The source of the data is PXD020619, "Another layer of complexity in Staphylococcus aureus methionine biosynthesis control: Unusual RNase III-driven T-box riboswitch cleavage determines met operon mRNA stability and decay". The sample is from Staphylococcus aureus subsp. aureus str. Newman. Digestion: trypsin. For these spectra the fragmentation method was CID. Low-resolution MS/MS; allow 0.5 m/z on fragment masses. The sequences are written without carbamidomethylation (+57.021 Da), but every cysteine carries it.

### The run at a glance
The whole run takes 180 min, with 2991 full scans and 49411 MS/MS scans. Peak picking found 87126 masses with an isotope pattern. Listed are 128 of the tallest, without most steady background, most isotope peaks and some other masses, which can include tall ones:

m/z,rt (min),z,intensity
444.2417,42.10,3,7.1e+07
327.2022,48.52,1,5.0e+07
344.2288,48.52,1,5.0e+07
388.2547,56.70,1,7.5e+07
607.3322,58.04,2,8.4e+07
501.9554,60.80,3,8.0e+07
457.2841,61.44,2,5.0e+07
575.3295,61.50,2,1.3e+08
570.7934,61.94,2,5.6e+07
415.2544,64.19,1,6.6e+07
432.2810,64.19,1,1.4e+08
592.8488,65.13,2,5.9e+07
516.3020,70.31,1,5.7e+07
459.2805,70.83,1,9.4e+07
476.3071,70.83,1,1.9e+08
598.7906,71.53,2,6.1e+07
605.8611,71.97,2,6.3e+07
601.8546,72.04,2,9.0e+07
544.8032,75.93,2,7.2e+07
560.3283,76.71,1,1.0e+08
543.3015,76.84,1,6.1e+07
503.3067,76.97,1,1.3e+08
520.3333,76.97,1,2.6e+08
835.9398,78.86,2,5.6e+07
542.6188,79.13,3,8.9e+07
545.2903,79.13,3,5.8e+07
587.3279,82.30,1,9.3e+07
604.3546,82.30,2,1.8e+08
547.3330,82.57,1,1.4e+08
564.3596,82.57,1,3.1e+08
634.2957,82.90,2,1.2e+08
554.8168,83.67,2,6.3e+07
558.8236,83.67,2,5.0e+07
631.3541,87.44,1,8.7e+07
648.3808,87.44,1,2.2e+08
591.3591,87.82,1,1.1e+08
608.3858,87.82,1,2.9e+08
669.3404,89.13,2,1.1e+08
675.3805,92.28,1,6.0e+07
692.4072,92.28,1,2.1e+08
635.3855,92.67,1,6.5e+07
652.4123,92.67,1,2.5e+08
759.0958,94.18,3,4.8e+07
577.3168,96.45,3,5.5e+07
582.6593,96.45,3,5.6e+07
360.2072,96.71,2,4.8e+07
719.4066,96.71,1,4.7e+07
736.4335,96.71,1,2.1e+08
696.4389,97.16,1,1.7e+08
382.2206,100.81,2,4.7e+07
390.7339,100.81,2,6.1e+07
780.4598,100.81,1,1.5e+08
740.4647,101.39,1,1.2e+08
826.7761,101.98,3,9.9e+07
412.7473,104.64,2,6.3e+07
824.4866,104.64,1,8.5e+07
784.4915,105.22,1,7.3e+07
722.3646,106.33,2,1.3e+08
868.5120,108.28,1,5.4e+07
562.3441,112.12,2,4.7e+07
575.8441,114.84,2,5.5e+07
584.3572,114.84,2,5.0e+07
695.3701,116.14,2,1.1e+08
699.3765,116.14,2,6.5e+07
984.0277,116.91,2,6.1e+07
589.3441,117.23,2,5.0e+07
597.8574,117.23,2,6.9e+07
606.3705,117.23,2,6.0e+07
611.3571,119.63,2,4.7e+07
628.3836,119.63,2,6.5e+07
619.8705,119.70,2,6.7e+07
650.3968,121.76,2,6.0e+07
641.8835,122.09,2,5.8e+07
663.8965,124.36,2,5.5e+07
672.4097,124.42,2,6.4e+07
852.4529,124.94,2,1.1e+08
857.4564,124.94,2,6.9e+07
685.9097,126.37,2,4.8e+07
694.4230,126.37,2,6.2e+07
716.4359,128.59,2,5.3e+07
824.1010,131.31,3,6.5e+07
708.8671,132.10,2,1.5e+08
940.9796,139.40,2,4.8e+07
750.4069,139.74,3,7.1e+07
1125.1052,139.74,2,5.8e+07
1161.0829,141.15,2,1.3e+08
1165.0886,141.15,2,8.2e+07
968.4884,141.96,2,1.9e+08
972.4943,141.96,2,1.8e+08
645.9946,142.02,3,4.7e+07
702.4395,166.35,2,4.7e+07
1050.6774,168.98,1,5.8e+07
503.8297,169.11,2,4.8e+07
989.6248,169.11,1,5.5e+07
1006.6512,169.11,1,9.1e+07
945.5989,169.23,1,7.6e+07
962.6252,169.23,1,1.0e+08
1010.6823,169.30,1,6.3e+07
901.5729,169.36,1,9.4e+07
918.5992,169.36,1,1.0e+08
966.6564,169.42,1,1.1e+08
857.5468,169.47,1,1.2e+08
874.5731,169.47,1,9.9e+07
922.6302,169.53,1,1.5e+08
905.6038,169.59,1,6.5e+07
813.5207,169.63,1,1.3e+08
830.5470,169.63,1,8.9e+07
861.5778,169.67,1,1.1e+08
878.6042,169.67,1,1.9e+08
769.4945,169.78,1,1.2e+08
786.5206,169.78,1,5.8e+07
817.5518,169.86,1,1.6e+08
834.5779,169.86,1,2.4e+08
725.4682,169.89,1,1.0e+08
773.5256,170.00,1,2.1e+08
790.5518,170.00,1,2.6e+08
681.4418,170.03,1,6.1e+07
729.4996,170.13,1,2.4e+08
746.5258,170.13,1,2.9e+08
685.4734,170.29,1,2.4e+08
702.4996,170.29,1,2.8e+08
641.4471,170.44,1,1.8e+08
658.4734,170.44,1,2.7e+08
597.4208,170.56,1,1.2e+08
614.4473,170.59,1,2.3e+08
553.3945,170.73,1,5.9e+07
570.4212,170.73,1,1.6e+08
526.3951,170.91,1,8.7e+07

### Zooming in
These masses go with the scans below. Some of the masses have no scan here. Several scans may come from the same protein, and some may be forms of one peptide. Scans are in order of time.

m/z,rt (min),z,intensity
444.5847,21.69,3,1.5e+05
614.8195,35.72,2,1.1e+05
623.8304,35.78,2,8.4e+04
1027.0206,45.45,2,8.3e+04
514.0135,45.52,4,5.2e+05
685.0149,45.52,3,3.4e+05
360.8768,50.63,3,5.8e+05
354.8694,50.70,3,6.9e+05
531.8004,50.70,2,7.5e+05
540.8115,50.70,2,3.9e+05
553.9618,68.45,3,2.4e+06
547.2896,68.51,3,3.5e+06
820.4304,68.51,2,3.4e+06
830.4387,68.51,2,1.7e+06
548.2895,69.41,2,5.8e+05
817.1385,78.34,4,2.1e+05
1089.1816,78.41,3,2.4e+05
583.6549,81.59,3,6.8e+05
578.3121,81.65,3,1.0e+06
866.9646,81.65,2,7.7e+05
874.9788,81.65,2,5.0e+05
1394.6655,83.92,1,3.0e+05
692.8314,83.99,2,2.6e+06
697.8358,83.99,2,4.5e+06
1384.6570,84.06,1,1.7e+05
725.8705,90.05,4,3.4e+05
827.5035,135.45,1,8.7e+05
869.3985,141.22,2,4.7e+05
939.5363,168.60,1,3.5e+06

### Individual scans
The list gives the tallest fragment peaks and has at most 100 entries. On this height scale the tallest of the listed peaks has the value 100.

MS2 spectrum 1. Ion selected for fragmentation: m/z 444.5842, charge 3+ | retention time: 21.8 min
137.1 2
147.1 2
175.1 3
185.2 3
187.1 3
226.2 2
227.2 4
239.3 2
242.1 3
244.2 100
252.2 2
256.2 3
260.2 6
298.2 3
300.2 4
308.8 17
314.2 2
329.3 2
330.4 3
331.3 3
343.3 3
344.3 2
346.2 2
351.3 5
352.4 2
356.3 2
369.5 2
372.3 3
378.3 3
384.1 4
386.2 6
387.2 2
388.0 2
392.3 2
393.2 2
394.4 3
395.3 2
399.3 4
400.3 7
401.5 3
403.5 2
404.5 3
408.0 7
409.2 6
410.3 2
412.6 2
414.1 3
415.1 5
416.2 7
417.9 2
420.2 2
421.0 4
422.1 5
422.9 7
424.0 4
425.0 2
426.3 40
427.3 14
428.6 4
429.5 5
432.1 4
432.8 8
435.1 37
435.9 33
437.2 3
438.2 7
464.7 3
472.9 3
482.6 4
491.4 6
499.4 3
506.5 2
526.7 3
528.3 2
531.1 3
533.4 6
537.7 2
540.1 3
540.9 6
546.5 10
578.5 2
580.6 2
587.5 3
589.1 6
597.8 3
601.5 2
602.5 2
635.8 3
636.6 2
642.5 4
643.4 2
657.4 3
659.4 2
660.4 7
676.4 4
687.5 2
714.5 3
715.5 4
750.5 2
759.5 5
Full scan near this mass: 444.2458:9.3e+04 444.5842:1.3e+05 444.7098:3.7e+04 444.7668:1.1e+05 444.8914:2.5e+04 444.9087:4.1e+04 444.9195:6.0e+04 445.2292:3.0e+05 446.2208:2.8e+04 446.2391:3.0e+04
Peak annotations:
351.3  y3 +VPK[Label:13C(6)15N(2)]
715.5  y6 +LK[Label:13C(6)15N(2)]D
308.8  b5^2
244.2  b6^3 +L
Likeliest peptide: HEHVNLK[Label:13C(6)15N(2)]DVPK[Label:13C(6)15N(2)] [0.65]
Protein: Penicillin binding protein 2 (pbpB, A0A0H3KCS5), if the peptide is right

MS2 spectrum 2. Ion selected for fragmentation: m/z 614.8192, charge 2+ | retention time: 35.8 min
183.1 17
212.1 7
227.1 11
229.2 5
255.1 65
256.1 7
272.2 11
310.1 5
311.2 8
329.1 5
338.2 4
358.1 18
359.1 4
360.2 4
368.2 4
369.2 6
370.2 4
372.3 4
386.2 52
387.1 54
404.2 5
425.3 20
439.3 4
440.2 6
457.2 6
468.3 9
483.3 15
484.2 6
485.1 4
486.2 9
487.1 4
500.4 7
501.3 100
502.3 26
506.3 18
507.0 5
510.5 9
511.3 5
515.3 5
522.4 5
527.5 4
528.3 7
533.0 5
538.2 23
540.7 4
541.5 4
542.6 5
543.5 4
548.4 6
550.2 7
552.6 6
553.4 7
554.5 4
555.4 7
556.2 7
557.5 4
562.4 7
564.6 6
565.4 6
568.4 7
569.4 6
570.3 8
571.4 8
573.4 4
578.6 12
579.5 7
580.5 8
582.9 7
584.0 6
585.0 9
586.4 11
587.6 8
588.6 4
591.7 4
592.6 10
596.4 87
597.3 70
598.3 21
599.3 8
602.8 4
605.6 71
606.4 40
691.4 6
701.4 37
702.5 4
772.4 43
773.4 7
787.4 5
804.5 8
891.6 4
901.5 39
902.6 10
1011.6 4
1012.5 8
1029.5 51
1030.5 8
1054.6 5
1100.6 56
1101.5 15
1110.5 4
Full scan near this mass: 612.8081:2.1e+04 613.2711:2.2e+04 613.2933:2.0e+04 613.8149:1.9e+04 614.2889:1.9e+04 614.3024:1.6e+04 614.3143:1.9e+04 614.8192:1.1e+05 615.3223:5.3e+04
Peak annotations:
338.2  y2 +YR
425.3  y3 +S
538.2  y4 +L
701.4  y5 +Y
772.4  y6 +A
387.1  y6^2
901.5  y7 +E
1029.5  y8 +Q
1100.6  y9 +A
457.2  b4
528.3  b5 +A
691.4  b6 +Y
804.5  b7 +L
891.6  b8 +S
1054.6  b9 +Y
1011.6  y8-18
1012.5  y8-17
506.3  y8-18^2
183.1  b2-17
310.1  b3-18
311.2  b3-17
439.3  b4-18
440.2  b4-17
787.4  b7-17
605.6  prec-18^2
702.5  y5 iso1
773.4  y6 iso1
902.6  y7 iso1
1030.5  y8 iso1
1101.5  y9 iso1
Likeliest peptide: KAQEAYLSYR [0.99]
Protein: Penicillin binding protein 2 (pbpB, A0A0H3KCS5)

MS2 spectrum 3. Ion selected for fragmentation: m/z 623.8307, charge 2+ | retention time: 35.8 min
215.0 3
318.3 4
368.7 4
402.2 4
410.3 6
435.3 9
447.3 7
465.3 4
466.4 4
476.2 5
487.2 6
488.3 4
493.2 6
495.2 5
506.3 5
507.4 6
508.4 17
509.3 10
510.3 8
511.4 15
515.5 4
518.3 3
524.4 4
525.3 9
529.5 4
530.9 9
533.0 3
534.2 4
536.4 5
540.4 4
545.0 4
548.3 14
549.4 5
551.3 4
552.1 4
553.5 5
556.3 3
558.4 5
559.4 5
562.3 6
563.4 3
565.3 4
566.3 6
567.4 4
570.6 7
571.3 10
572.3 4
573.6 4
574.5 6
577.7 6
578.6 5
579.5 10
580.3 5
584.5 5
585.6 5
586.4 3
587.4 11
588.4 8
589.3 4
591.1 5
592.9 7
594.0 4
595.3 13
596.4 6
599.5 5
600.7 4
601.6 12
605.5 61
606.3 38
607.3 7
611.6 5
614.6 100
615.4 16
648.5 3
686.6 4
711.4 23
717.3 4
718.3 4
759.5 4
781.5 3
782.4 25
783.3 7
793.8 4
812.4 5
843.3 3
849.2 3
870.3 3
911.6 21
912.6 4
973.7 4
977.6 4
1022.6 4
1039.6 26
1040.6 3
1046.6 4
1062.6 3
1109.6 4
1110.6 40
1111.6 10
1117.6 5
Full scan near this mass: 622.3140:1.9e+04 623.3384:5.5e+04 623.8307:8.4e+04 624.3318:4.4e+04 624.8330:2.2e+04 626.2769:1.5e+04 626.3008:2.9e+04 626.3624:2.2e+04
Peak annotations:
435.3  y3 +SYR[Label:13C(6)15N(4)]
548.3  y4 +L
711.4  y5 +Y
782.4  y6 +A
911.6  y7 +E
1039.6  y8 +Q
1110.6  y9 +A
465.3  b4
536.4  b5 +A
812.4  b7 +YL
1062.6  b9 +SY
511.4  y8-18^2
318.3  b3-18
447.3  b4-18
508.4  a5
614.6  prec-18^2
549.4  y4 iso1
783.3  y6 iso1
912.6  y7 iso1
1040.6  y8 iso1
1111.6  y9 iso1
Likeliest peptide: K[Label:13C(6)15N(2)]AQEAYLSYR[Label:13C(6)15N(4)] [0.99]
Protein: Penicillin binding protein 2 (pbpB, A0A0H3KCS5)

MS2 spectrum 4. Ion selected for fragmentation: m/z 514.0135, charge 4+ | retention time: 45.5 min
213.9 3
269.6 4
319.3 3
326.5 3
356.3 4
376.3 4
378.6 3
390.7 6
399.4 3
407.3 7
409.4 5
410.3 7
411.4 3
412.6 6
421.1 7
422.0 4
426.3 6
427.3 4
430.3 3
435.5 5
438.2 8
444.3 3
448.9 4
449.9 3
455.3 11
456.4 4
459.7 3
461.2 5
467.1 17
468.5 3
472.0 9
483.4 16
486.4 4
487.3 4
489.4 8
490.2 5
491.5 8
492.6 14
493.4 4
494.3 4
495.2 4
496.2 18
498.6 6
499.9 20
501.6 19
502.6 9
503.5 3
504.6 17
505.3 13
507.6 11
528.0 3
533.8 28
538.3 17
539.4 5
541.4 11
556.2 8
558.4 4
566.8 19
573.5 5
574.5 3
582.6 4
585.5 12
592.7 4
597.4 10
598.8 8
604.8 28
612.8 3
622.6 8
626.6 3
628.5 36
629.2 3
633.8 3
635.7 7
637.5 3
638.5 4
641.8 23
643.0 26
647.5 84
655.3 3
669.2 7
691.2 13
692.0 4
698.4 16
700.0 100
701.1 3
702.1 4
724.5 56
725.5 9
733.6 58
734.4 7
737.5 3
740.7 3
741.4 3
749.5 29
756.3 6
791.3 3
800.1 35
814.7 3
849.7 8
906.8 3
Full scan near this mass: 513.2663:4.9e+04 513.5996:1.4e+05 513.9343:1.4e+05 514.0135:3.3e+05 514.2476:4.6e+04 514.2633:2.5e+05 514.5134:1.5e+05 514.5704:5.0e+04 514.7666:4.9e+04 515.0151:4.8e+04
Peak annotations:
426.3  y4
541.4  y5 +D
756.3  y7 +SQ
585.5  y11^2
643.0  y12^2 +D
700.0  y13^2 +N
467.1  y13^3
749.5  y14^2 +V
800.1  y15^2 +T
533.8  y15^3
849.7  y16^2 +V
566.8  y16^3
604.8  y17^3 +N
628.5  y18^3 +A
647.5  y19^3 +G
356.3  b4
455.3  b5 +V
556.2  b6 +T
655.3  b7 +V
538.3  b6-18
456.4  b5 iso1
Likeliest peptide: LGANVTVNDGKDLSQDAHAK [0.99]
Protein: UDP-N-acetylmuramoylalanine--D-glutamate ligase (murD, A6QG83)

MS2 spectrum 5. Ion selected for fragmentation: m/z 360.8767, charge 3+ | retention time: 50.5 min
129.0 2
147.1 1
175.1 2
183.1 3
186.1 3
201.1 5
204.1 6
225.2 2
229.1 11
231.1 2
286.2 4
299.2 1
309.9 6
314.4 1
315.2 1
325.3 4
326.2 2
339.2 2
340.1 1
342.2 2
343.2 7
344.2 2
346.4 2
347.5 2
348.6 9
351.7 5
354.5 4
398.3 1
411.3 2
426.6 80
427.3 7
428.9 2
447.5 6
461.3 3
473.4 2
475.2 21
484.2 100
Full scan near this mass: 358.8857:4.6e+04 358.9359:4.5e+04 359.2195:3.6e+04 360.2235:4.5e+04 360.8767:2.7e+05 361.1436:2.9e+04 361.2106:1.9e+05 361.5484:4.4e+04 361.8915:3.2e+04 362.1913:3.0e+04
Peak annotations:
461.3  y3 +FER[Label:13C(6)15N(4)]
348.6  y5^2 +VK[Label:13C(6)15N(2)]
426.6  y7^2 +GV
229.1  b2 +ID
286.2  b3 +G
475.2  y8-18^2
201.1  a2
484.2  b5 or y8^2
Likeliest peptide: IDGVVK[Label:13C(6)15N(2)]FER[Label:13C(6)15N(4)] [0.99]
Protein: Large ribosomal subunit protein bL27 (rpmA, A6QHI7)

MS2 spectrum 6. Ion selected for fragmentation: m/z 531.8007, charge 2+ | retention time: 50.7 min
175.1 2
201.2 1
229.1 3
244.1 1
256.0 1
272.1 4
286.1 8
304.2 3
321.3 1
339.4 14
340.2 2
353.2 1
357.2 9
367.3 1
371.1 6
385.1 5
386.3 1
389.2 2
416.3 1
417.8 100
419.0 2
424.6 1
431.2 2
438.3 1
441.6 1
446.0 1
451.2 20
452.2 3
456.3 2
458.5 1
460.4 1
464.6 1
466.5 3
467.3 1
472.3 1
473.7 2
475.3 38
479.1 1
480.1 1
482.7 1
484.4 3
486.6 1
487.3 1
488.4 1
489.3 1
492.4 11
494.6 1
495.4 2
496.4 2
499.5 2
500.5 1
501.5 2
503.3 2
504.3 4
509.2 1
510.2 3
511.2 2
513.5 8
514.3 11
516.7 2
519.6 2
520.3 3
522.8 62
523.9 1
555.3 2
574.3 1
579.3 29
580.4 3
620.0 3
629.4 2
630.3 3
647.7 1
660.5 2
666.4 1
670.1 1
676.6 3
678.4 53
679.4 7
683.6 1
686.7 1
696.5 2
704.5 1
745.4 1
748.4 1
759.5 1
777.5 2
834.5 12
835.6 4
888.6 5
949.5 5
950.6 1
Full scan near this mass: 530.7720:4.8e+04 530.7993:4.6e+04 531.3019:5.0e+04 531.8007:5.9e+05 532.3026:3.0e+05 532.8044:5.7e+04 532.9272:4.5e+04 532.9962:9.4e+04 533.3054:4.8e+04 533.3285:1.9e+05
Peak annotations:
175.1  y1 +R
304.2  y2 +E
451.2  y3 +F
579.3  y4 +K
678.4  y5 +V
777.5  y6 +V
834.5  y7 +G
417.8  y7^2
949.5  y8 +D
475.3  y8^2
229.1  b2 +ID
385.1  b4 +GV
484.4  b5 +V
888.6  b8 +KFE
357.2  a4
456.3  a5
522.8  prec-18^2
452.2  y3 iso1
580.4  y4 iso1
679.4  y5 iso1
835.6  y7 iso1
950.6  y8 iso1
Likeliest peptide: IDGVVKFER [0.99]
Protein: Large ribosomal subunit protein bL27 (rpmA, A6QHI7)

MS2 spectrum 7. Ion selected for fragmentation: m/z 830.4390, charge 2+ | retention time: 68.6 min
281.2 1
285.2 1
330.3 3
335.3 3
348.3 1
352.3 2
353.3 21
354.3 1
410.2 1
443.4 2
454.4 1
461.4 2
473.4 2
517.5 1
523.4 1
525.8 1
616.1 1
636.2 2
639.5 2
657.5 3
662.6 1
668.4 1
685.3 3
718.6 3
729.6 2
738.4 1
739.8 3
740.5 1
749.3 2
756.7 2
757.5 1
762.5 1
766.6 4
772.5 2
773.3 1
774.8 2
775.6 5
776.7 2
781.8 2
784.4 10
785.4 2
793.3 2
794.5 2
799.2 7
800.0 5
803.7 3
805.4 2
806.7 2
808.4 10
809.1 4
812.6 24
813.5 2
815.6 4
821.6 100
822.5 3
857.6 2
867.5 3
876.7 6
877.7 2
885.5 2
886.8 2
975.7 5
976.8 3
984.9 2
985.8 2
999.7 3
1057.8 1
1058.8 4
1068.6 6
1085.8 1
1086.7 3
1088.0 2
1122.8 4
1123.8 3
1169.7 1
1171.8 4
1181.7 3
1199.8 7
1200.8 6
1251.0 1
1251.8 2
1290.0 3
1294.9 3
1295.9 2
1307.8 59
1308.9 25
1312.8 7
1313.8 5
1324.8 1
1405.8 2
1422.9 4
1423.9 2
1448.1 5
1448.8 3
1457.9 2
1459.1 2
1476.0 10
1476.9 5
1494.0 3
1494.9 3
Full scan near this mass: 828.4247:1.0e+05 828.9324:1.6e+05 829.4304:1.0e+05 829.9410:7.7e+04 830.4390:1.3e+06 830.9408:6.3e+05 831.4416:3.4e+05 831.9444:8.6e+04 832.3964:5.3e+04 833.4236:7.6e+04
Peak annotations:
718.6  y6
775.6  y7 +G
876.7  y8 +T
975.7  y9 +V
1122.8  y10 +F
1307.8  y12 +GQ
1422.9  y13 +D
1494.0  y14 +A
353.3  b3 +R[Label:13C(6)15N(4)]AD
685.3  b6 +GQF
784.4  b7 +V
885.5  b8 +T
999.7  b10 +GG
1086.7  b11 +S
1199.8  b12 +I
1312.8  b13 +L
1476.0  b14 +Y
330.3  y2-18
1405.8  y13-17
335.3  b3-18
766.6  b7-18
867.5  b8-18
1068.6  b11-18
1181.7  b12-18
1294.9  b13-18
657.5  a6
857.6  a8
821.6  prec-18^2
354.3  b3 iso1
776.7  y7 iso1
785.4  b7 iso1
877.7  y8 iso1
976.8  y9 iso1
1123.8  y10 iso1
1200.8  b12 iso1
1308.9  y12 iso1
1313.8  b13 iso1
1423.9  y13 iso1
1494.9  y14 iso1
Likeliest peptide: R[Label:13C(6)15N(4)]ADGQFVTGGSILYR[Label:13C(6)15N(4)] [0.99]
Protein: Large ribosomal subunit protein bL27 (rpmA, A6QHI7)

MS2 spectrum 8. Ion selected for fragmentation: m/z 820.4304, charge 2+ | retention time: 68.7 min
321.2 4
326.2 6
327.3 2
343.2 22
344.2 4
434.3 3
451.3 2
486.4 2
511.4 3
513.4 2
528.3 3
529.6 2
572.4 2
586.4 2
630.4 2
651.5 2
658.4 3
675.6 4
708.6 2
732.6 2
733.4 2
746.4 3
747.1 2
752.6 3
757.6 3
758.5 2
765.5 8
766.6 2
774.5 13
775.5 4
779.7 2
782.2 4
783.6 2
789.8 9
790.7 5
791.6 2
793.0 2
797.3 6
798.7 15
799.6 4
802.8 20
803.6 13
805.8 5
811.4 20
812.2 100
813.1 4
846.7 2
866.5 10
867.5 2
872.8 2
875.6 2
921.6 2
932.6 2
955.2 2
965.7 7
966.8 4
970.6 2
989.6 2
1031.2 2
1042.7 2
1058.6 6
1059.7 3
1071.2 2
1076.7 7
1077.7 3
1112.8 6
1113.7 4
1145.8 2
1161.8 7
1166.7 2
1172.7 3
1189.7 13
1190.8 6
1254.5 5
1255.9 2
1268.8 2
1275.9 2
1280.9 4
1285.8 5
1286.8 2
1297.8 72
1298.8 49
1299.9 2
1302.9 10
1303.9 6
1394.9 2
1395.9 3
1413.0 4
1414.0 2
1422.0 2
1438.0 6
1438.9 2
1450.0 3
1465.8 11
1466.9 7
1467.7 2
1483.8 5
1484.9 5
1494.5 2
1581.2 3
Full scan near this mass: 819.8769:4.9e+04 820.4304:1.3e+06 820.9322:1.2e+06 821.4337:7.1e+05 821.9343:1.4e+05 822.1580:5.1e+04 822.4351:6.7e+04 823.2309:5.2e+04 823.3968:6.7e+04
Peak annotations:
651.5  y5
708.6  y6 +G
765.5  y7 +G
866.5  y8 +T
965.7  y9 +V
1112.8  y10 +F
1297.8  y12 +GQ
1483.8  y14 +AD
343.2  b3 +RAD
528.3  b5 +GQ
675.6  b6 +F
774.5  b7 +V
875.6  b8 +T
932.6  b9 +G
989.6  b10 +G
1076.7  b11 +S
1189.7  b12 +I
1302.9  b13 +L
1465.8  b14 +Y
1280.9  y12-17
1394.9  y13-18
1395.9  y13-17
511.4  b5-17
658.4  b6-17
757.6  b7-17
1058.6  b11-18
1172.7  b12-17
1285.8  b13-17
811.4  prec-18^2
766.6  y7 iso1
775.5  b7 iso1
867.5  y8 iso1
966.8  y9 iso1
1077.7  b11 iso1
1113.7  y10 iso1
1190.8  b12 iso1
1286.8  b13-17 iso1
1298.8  y12 iso1
1303.9  b13 iso1
1484.9  y14 iso1
Likeliest peptide: RADGQFVTGGSILYR [0.99]
Protein: Large ribosomal subunit protein bL27 (rpmA, A6QHI7)

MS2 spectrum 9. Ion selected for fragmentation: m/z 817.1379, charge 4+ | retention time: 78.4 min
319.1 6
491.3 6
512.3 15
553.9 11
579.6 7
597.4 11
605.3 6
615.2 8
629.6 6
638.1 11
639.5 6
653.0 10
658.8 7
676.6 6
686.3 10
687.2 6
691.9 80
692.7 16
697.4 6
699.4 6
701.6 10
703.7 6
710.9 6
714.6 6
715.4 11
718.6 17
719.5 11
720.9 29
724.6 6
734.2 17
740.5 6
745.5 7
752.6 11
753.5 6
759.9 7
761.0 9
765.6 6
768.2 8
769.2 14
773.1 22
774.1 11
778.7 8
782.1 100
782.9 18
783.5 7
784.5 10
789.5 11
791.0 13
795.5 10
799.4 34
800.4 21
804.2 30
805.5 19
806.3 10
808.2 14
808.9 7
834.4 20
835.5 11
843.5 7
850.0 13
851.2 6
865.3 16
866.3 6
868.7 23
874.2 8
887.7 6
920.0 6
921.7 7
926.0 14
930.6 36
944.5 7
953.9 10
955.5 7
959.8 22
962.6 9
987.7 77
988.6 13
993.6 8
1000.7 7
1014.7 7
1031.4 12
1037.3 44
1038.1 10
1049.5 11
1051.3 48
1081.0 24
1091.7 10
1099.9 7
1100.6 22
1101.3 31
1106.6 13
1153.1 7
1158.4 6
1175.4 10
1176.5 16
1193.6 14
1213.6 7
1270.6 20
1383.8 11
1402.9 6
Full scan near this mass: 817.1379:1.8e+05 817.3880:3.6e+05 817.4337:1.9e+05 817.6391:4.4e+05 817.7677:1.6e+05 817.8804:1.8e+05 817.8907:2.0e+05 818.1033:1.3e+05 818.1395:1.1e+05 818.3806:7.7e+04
Peak annotations:
491.3  y4
605.3  y5 +N
834.4  y7 +DN
962.6  y8 +Q
1049.5  y9 +S
1106.6  y10 +G
1193.6  y11 +S
597.4  y11^2
804.2  y15^2
1051.3  y30^3
782.1  b15^2
874.2  b17^2 +PS
930.6  b18^2 +I
987.7  b19^2 +N
1037.3  b20^2 +V
691.9  b20^3
1081.0  b21^2 +S
720.9  b21^3
850.0  b25^3
926.0  b27^3 +NN
959.8  b28^3 +T
1175.4  y11-18
1176.5  y11-17
773.1  b15-18^2
1031.4  y9-18 or b30^3
835.5  y7 iso1
Likeliest peptide: DGEDFKRPSSVSGSIPSINVSGSQDNNTTNR [0.99]
Protein: Penicillin binding protein 2 (pbpB, A0A0H3KCS5)

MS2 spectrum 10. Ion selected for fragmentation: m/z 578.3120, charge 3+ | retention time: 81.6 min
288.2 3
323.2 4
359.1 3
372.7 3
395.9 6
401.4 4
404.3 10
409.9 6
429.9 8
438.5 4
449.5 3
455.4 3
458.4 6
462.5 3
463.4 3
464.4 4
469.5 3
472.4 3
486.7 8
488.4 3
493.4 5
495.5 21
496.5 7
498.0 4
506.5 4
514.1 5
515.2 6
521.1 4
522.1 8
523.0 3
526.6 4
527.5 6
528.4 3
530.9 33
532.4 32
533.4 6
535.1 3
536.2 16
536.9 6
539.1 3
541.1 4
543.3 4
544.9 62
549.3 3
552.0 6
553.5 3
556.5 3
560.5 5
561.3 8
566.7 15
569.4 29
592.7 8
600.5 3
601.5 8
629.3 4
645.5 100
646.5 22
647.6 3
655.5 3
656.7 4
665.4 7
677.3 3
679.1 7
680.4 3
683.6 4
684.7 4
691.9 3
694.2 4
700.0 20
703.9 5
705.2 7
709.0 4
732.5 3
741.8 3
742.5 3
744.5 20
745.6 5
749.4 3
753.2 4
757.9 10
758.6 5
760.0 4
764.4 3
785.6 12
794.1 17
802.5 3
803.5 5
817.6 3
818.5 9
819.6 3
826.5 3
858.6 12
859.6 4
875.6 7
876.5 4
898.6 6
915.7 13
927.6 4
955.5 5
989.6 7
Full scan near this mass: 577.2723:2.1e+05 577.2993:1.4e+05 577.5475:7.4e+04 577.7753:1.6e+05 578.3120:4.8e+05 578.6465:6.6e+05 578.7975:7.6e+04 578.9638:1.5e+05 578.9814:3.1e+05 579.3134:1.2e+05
Peak annotations:
404.3  y4
532.4  y5 +Q
645.5  y6 +L
744.5  y7 +V
858.6  y8 +N
915.7  y9 +G
757.9  y14^2
818.5  b7
989.6  b9 +GN
495.5  b9^2
544.9  b10^2 +V
794.1  b15^2
700.0  b13-18^2
536.2  b10-18^2 or b10-17^2
533.4  y5 iso1
646.5  y6 iso1
745.6  y7 iso1
819.6  b7 iso1
859.6  y8 iso1
Likeliest peptide: AFKDENLGNVLQSGIK [0.99]
Protein: Penicillin binding protein 2 (pbpB, A0A0H3KCS5)

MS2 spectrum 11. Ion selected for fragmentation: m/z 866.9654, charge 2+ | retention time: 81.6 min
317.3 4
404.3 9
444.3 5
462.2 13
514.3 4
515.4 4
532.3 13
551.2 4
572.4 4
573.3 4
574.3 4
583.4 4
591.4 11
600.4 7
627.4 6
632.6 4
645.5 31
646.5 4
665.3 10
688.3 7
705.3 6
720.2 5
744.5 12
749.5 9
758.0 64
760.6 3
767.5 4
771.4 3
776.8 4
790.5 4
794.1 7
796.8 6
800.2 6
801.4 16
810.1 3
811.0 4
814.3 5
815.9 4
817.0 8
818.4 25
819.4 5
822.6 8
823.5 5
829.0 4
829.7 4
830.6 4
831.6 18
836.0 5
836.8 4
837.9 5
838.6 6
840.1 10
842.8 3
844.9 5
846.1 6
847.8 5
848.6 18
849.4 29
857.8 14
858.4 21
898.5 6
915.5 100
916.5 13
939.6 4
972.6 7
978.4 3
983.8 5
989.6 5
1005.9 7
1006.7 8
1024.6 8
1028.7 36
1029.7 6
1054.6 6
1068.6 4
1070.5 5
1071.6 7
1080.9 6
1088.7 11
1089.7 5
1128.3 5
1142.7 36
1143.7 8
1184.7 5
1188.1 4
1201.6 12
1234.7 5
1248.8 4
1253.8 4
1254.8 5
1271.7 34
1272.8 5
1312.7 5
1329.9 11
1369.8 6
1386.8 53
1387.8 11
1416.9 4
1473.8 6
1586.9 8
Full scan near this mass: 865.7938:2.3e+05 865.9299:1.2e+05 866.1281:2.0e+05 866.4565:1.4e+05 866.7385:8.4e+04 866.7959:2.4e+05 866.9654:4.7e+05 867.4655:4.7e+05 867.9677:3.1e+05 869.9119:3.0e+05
The same neutral mass as scan 10, in a different charge state and at about the same time. Shared peaks include that scan's b7, b9, y4, y5, y6, y7, y9 and y14^2.
Peak annotations:
317.3  y3 +GIK
404.3  y4 +S
532.3  y5 +Q
645.5  y6 +L
744.5  y7 +V
915.5  y9 +GN
1028.7  y10 +L
1142.7  y11 +N
1271.7  y12 +E
1386.8  y13 +D
758.0  y14^2 +K
831.6  y15^2 +F
462.2  b4
591.4  b5 +E
705.3  b6 +N
818.4  b7 +L
989.6  b9 +GN
1088.7  b10 +V
1201.6  b11 +L
1329.9  b12 +Q
665.3  b12^2
1416.9  b13 +S
1473.8  b14 +G
1586.9  b15 +I
514.3  y5-18
898.5  y9-17
1253.8  y12-18
1369.8  y13-17
822.6  y15-18^2
444.3  b4-18
688.3  b6-17
801.4  b7-17
972.6  b9-17
1070.5  b10-18
1071.6  b10-17
1184.7  b11-17
1312.7  b12-17
790.5  a7
857.8  prec-18^2
646.5  y6 iso1
819.4  b7 iso1
916.5  y9 iso1
1029.7  y10 iso1
1089.7  b10 iso1
1143.7  y11 iso1
1272.8  y12 iso1
1387.8  y13 iso1
Likeliest peptide: AFKDENLGNVLQSGIK [0.99]
Protein: Penicillin binding protein 2 (pbpB, A0A0H3KCS5)

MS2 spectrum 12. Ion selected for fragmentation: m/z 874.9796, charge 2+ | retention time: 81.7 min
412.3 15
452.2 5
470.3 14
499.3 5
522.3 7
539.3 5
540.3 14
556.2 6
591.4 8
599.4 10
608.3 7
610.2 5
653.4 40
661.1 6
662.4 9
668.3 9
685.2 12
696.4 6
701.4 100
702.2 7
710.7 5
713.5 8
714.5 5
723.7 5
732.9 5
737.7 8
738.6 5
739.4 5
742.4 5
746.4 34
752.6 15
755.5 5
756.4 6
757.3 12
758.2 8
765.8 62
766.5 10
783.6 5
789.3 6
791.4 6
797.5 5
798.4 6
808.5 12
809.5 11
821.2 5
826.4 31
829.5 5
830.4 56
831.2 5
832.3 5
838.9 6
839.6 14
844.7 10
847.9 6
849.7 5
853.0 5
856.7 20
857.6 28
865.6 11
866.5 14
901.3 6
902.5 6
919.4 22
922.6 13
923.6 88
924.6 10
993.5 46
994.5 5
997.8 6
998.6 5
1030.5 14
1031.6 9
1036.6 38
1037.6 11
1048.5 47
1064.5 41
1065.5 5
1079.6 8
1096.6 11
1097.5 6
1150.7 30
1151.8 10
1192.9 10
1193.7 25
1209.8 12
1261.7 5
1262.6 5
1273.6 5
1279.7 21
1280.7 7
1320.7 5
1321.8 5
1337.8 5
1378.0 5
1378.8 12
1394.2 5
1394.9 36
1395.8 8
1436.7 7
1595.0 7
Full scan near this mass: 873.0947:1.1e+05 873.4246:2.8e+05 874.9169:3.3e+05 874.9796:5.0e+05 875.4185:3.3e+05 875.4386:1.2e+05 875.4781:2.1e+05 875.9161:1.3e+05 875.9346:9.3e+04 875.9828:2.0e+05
Peak annotations:
412.3  y4
540.3  y5 +Q
653.4  y6 +L
752.6  y7 +V
866.5  y8 +N
923.6  y9 +G
1036.6  y10 +L
1150.7  y11 +N
1279.7  y12 +E
1394.9  y13 +D
765.8  y14^2 +K[Label:13C(6)15N(2)]
839.6  y15^2 +F
470.3  b4
599.4  b5 +E
713.5  b6 +N
826.4  b7 +L
1096.6  b10 +GNV
1209.8  b11 +L
1337.8  b12 +Q
522.3  y5-18
1261.7  y12-18
1262.6  y12-17
452.2  b4-18
696.4  b6-17
808.5  b7-18
1079.6  b10-17
1320.7  b12-17
798.4  a7
924.6  y9 iso1
1037.6  y10 iso1
1097.5  b10 iso1
1151.8  y11 iso1
1280.7  y12 iso1
1395.8  y13 iso1
Likeliest peptide: AFK[Label:13C(6)15N(2)]DENLGNVLQSGIK[Label:13C(6)15N(2)] [0.99]
Protein: Penicillin binding protein 2 (pbpB, A0A0H3KCS5)

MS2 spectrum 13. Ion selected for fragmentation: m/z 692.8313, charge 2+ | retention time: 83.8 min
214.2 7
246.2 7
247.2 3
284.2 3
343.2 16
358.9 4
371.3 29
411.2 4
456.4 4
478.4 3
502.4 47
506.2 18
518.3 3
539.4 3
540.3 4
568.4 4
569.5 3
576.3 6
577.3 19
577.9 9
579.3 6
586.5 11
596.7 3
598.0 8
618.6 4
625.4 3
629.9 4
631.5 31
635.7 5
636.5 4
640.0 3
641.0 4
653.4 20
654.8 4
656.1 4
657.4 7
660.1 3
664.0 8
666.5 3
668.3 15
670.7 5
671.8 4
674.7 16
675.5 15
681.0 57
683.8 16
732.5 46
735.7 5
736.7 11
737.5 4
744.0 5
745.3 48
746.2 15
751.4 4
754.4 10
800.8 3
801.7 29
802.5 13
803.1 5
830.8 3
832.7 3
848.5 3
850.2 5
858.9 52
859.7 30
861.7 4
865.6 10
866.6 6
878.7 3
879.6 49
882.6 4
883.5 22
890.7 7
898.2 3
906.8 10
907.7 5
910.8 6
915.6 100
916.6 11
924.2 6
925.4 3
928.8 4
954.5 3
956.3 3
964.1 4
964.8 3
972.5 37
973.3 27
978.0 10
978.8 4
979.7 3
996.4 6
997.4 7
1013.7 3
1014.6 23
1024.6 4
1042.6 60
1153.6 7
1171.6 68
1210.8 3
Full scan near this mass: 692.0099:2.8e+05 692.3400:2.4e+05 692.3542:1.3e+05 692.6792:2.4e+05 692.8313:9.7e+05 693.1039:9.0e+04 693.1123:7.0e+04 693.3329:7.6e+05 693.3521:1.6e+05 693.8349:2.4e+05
Peak annotations:
371.3  y3 +PVR
502.4  y4 +M
631.5  y5 +E
732.5  y6 +T
879.6  y7 +F
1042.6  y8 +Y
1171.6  y9 +E
586.5  y9^2
214.2  b2 +NV
343.2  b3 +E
506.2  b4 +Y
653.4  b5 +F
754.4  b6 +T
883.5  b7 +E
1014.6  b8 +M
1210.8  b10 +PV
1024.6  y8-18
1153.6  y9-18
996.4  b8-18
997.4  b8-17
478.4  a4
625.4  a5
683.8  prec-18^2
Likeliest peptide: NVEYFTEMPVR [0.99]
Protein: Alkaline shock response membrane anchor protein AmaP (NWMN_2088, A0A0H3K9V4)

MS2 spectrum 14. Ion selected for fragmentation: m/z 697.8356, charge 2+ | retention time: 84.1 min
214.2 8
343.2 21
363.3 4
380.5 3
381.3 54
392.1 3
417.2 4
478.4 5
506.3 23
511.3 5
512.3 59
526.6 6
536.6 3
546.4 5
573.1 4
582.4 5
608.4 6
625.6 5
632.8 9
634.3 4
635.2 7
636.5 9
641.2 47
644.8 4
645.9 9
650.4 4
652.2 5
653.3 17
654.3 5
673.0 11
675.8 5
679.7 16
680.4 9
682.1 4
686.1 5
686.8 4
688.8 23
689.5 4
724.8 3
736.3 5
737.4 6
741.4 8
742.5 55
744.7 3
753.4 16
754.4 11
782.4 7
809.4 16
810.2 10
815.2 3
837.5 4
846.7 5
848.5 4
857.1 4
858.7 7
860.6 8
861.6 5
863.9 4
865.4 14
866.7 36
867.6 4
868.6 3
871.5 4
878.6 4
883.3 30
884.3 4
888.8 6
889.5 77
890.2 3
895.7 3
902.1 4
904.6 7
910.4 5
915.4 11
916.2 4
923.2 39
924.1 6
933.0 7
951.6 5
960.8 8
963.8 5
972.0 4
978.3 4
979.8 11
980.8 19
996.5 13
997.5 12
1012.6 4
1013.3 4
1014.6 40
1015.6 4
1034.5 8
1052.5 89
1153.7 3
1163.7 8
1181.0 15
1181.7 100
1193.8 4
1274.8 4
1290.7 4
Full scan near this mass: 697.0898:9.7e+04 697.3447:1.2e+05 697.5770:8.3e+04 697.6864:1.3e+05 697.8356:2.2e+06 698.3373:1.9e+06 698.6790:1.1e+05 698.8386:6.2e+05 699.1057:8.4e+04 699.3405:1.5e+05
Relative to scan 13, the neutral mass is about 10.01 Da heavier. Shared peaks include scan 13's b2, b3, b4, b5, b7 and b8. Moved by the same mass: scan 13's y3 to 381.3, y4 to 512.3, y5 to 641.2, y6 to 742.5, y7 to 889.5.
Peak annotations:
381.3  y3 +PVR[Label:13C(6)15N(4)]
512.3  y4 +M
641.2  y5 +E
742.5  y6 +T
889.5  y7 +F
1052.5  y8 +Y
1181.7  y9 +E
214.2  b2 +NV
343.2  b3 +E
506.3  b4 +Y
653.3  b5 +F
883.3  b7 +TE
1014.6  b8 +M
871.5  y7-18
1034.5  y8-18
635.2  b5-18
736.3  b6-18
737.4  b6-17
865.4  b7-18
996.5  b8-18
688.8  prec-18^2
654.3  b5 iso1
884.3  b7 iso1
1015.6  b8 iso1
Likeliest peptide: NVEYFTEMPVR[Label:13C(6)15N(4)] [0.99]
Protein: Alkaline shock response membrane anchor protein AmaP (NWMN_2088, A0A0H3K9V4)

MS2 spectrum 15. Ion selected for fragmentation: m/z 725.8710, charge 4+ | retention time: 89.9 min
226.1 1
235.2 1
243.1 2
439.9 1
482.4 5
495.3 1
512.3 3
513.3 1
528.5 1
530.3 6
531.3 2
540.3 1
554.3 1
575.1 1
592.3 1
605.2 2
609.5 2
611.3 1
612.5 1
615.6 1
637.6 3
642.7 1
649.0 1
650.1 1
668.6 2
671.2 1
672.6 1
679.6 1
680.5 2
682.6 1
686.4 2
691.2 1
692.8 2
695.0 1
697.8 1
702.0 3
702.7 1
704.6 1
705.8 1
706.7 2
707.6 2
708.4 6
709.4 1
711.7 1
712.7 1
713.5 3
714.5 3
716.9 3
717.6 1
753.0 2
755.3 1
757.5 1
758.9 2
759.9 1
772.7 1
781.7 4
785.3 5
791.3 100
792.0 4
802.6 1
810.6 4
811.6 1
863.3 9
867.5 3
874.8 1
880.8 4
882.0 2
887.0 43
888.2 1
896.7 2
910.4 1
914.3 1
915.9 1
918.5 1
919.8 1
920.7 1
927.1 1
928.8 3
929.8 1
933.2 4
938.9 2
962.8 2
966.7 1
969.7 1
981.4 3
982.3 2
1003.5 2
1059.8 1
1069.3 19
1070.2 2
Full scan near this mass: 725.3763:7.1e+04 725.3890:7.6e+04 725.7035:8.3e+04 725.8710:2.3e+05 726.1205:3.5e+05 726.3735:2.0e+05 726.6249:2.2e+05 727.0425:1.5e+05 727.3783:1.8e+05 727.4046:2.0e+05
Peak annotations:
810.6  y7
867.5  y8 +G
1069.3  y20^2
791.3  y22^3 +PH
863.3  y24^3 +TD
887.0  y25^3 +A
530.3  b5
531.3  b5 iso1
811.6  y7 iso1
Likeliest peptide: NQATDPHPTGSSLK[Label:13C(6)15N(2)]PFLAYGPAIENMK[Label:13C(6)15N(2)] [0.95]
Protein: Penicillin binding protein 2 (pbpB, A0A0H3KCS5)

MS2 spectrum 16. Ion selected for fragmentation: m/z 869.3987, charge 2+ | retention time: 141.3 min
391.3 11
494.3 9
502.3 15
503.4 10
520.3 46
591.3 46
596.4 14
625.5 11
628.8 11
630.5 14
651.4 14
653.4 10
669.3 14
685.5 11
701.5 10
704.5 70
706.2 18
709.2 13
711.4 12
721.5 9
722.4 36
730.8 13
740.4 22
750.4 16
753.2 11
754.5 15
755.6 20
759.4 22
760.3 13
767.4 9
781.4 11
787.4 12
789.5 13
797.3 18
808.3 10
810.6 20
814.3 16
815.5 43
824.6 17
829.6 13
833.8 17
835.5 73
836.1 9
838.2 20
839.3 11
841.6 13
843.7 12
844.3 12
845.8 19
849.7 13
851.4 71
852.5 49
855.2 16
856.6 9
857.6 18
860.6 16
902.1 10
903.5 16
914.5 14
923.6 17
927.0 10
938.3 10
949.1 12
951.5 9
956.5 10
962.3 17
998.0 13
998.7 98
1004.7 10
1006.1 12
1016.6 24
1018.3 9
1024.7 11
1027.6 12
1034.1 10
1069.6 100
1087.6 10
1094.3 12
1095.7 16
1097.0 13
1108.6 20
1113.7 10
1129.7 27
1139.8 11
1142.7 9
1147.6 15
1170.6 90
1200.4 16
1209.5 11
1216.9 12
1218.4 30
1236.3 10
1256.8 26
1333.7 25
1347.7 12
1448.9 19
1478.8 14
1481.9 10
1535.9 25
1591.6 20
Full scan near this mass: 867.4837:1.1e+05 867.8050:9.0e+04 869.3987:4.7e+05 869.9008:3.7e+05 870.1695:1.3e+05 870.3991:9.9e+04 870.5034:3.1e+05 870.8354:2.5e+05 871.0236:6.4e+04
Peak annotations:
391.3  y3 +MLK
520.3  y4 +E
591.3  y5 +A
704.5  y6 +L
835.5  y7 +M
998.7  y8 +Y
1069.6  y9 +A
1170.6  y10 +T
1333.7  y11 +Y
1448.9  y12 +D
1535.9  y13 +S
669.3  b6
740.4  b7 +A
903.5  b8 +Y
1147.6  b10 +ML
1218.4  b11 +A
1347.7  b12 +E
1478.8  b13 +M
1591.6  b14 +L
502.3  y4-18
651.4  b6-18
722.4  b7-18
860.6  prec-18^2
Likeliest peptide: AMSDYTAYMLAEMLK [0.99]
Protein: Penicillin binding protein 2 (pbpB, A0A0H3KCS5)

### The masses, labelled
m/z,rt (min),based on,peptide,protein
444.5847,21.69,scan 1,HEHVNLK[Label:13C(6)15N(2)]DVPK[Label:13C(6)15N(2)] (uncertain),"pbpB, if the peptide is right"
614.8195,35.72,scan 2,KAQEAYLSYR,pbpB
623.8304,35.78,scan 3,K[Label:13C(6)15N(2)]AQEAYLSYR[Label:13C(6)15N(4)],pbpB
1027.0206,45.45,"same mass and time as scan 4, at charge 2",LGANVTVNDGKDLSQDAHAK,murD
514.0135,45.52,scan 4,LGANVTVNDGKDLSQDAHAK,murD
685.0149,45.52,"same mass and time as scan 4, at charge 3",LGANVTVNDGKDLSQDAHAK,murD
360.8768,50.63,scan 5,IDGVVK[Label:13C(6)15N(2)]FER[Label:13C(6)15N(4)],rpmA
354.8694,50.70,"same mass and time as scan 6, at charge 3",IDGVVKFER,rpmA
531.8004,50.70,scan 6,IDGVVKFER,rpmA
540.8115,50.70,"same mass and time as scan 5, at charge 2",IDGVVK[Label:13C(6)15N(2)]FER[Label:13C(6)15N(4)],rpmA
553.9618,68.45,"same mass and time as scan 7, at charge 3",R[Label:13C(6)15N(4)]ADGQFVTGGSILYR[Label:13C(6)15N(4)],rpmA
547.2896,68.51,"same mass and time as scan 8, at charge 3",RADGQFVTGGSILYR,rpmA
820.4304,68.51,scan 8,RADGQFVTGGSILYR,rpmA
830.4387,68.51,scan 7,R[Label:13C(6)15N(4)]ADGQFVTGGSILYR[Label:13C(6)15N(4)],rpmA
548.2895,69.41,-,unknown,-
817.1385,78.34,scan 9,DGEDFKRPSSVSGSIPSINVSGSQDNNTTNR,pbpB
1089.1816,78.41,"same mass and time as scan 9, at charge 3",DGEDFKRPSSVSGSIPSINVSGSQDNNTTNR,pbpB
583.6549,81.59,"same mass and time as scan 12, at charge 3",AFK[Label:13C(6)15N(2)]DENLGNVLQSGIK[Label:13C(6)15N(2)],pbpB
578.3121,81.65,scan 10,AFKDENLGNVLQSGIK,pbpB
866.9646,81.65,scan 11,AFKDENLGNVLQSGIK,pbpB
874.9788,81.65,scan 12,AFK[Label:13C(6)15N(2)]DENLGNVLQSGIK[Label:13C(6)15N(2)],pbpB
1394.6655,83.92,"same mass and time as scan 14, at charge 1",NVEYFTEMPVR[Label:13C(6)15N(4)],Alkaline shock response membrane anchor protein AmaP (A0A0H3K9V4)
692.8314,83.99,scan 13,NVEYFTEMPVR,Alkaline shock response membrane anchor protein AmaP (A0A0H3K9V4)
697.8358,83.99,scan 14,NVEYFTEMPVR[Label:13C(6)15N(4)],Alkaline shock response membrane anchor protein AmaP (A0A0H3K9V4)
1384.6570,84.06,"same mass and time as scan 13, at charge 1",NVEYFTEMPVR,Alkaline shock response membrane anchor protein AmaP (A0A0H3K9V4)
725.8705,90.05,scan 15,NQATDPHPTGSSLK[Label:13C(6)15N(2)]PFLAYGPAIENMK[Label:13C(6)15N(2)],pbpB
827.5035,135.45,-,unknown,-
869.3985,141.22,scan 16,AMSDYTAYMLAEMLK,pbpB
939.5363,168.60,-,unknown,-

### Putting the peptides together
- Scans 2, 3, 9, 10, 11, 12, 15 and 16: 5 peptides of Penicillin binding protein 2 (pbpB, A0A0H3KCS5). These scans cover residues 168-177, 315-330, 388-414, 547-561 and 659-689 of its 727 residues. Scan 1 may belong here too.
- Scans 5, 6, 7 and 8: 2 peptides of Large ribosomal subunit protein bL27 (rpmA, A6QHI7). These scans cover residues 33-47 and 71-79 of its 94 residues.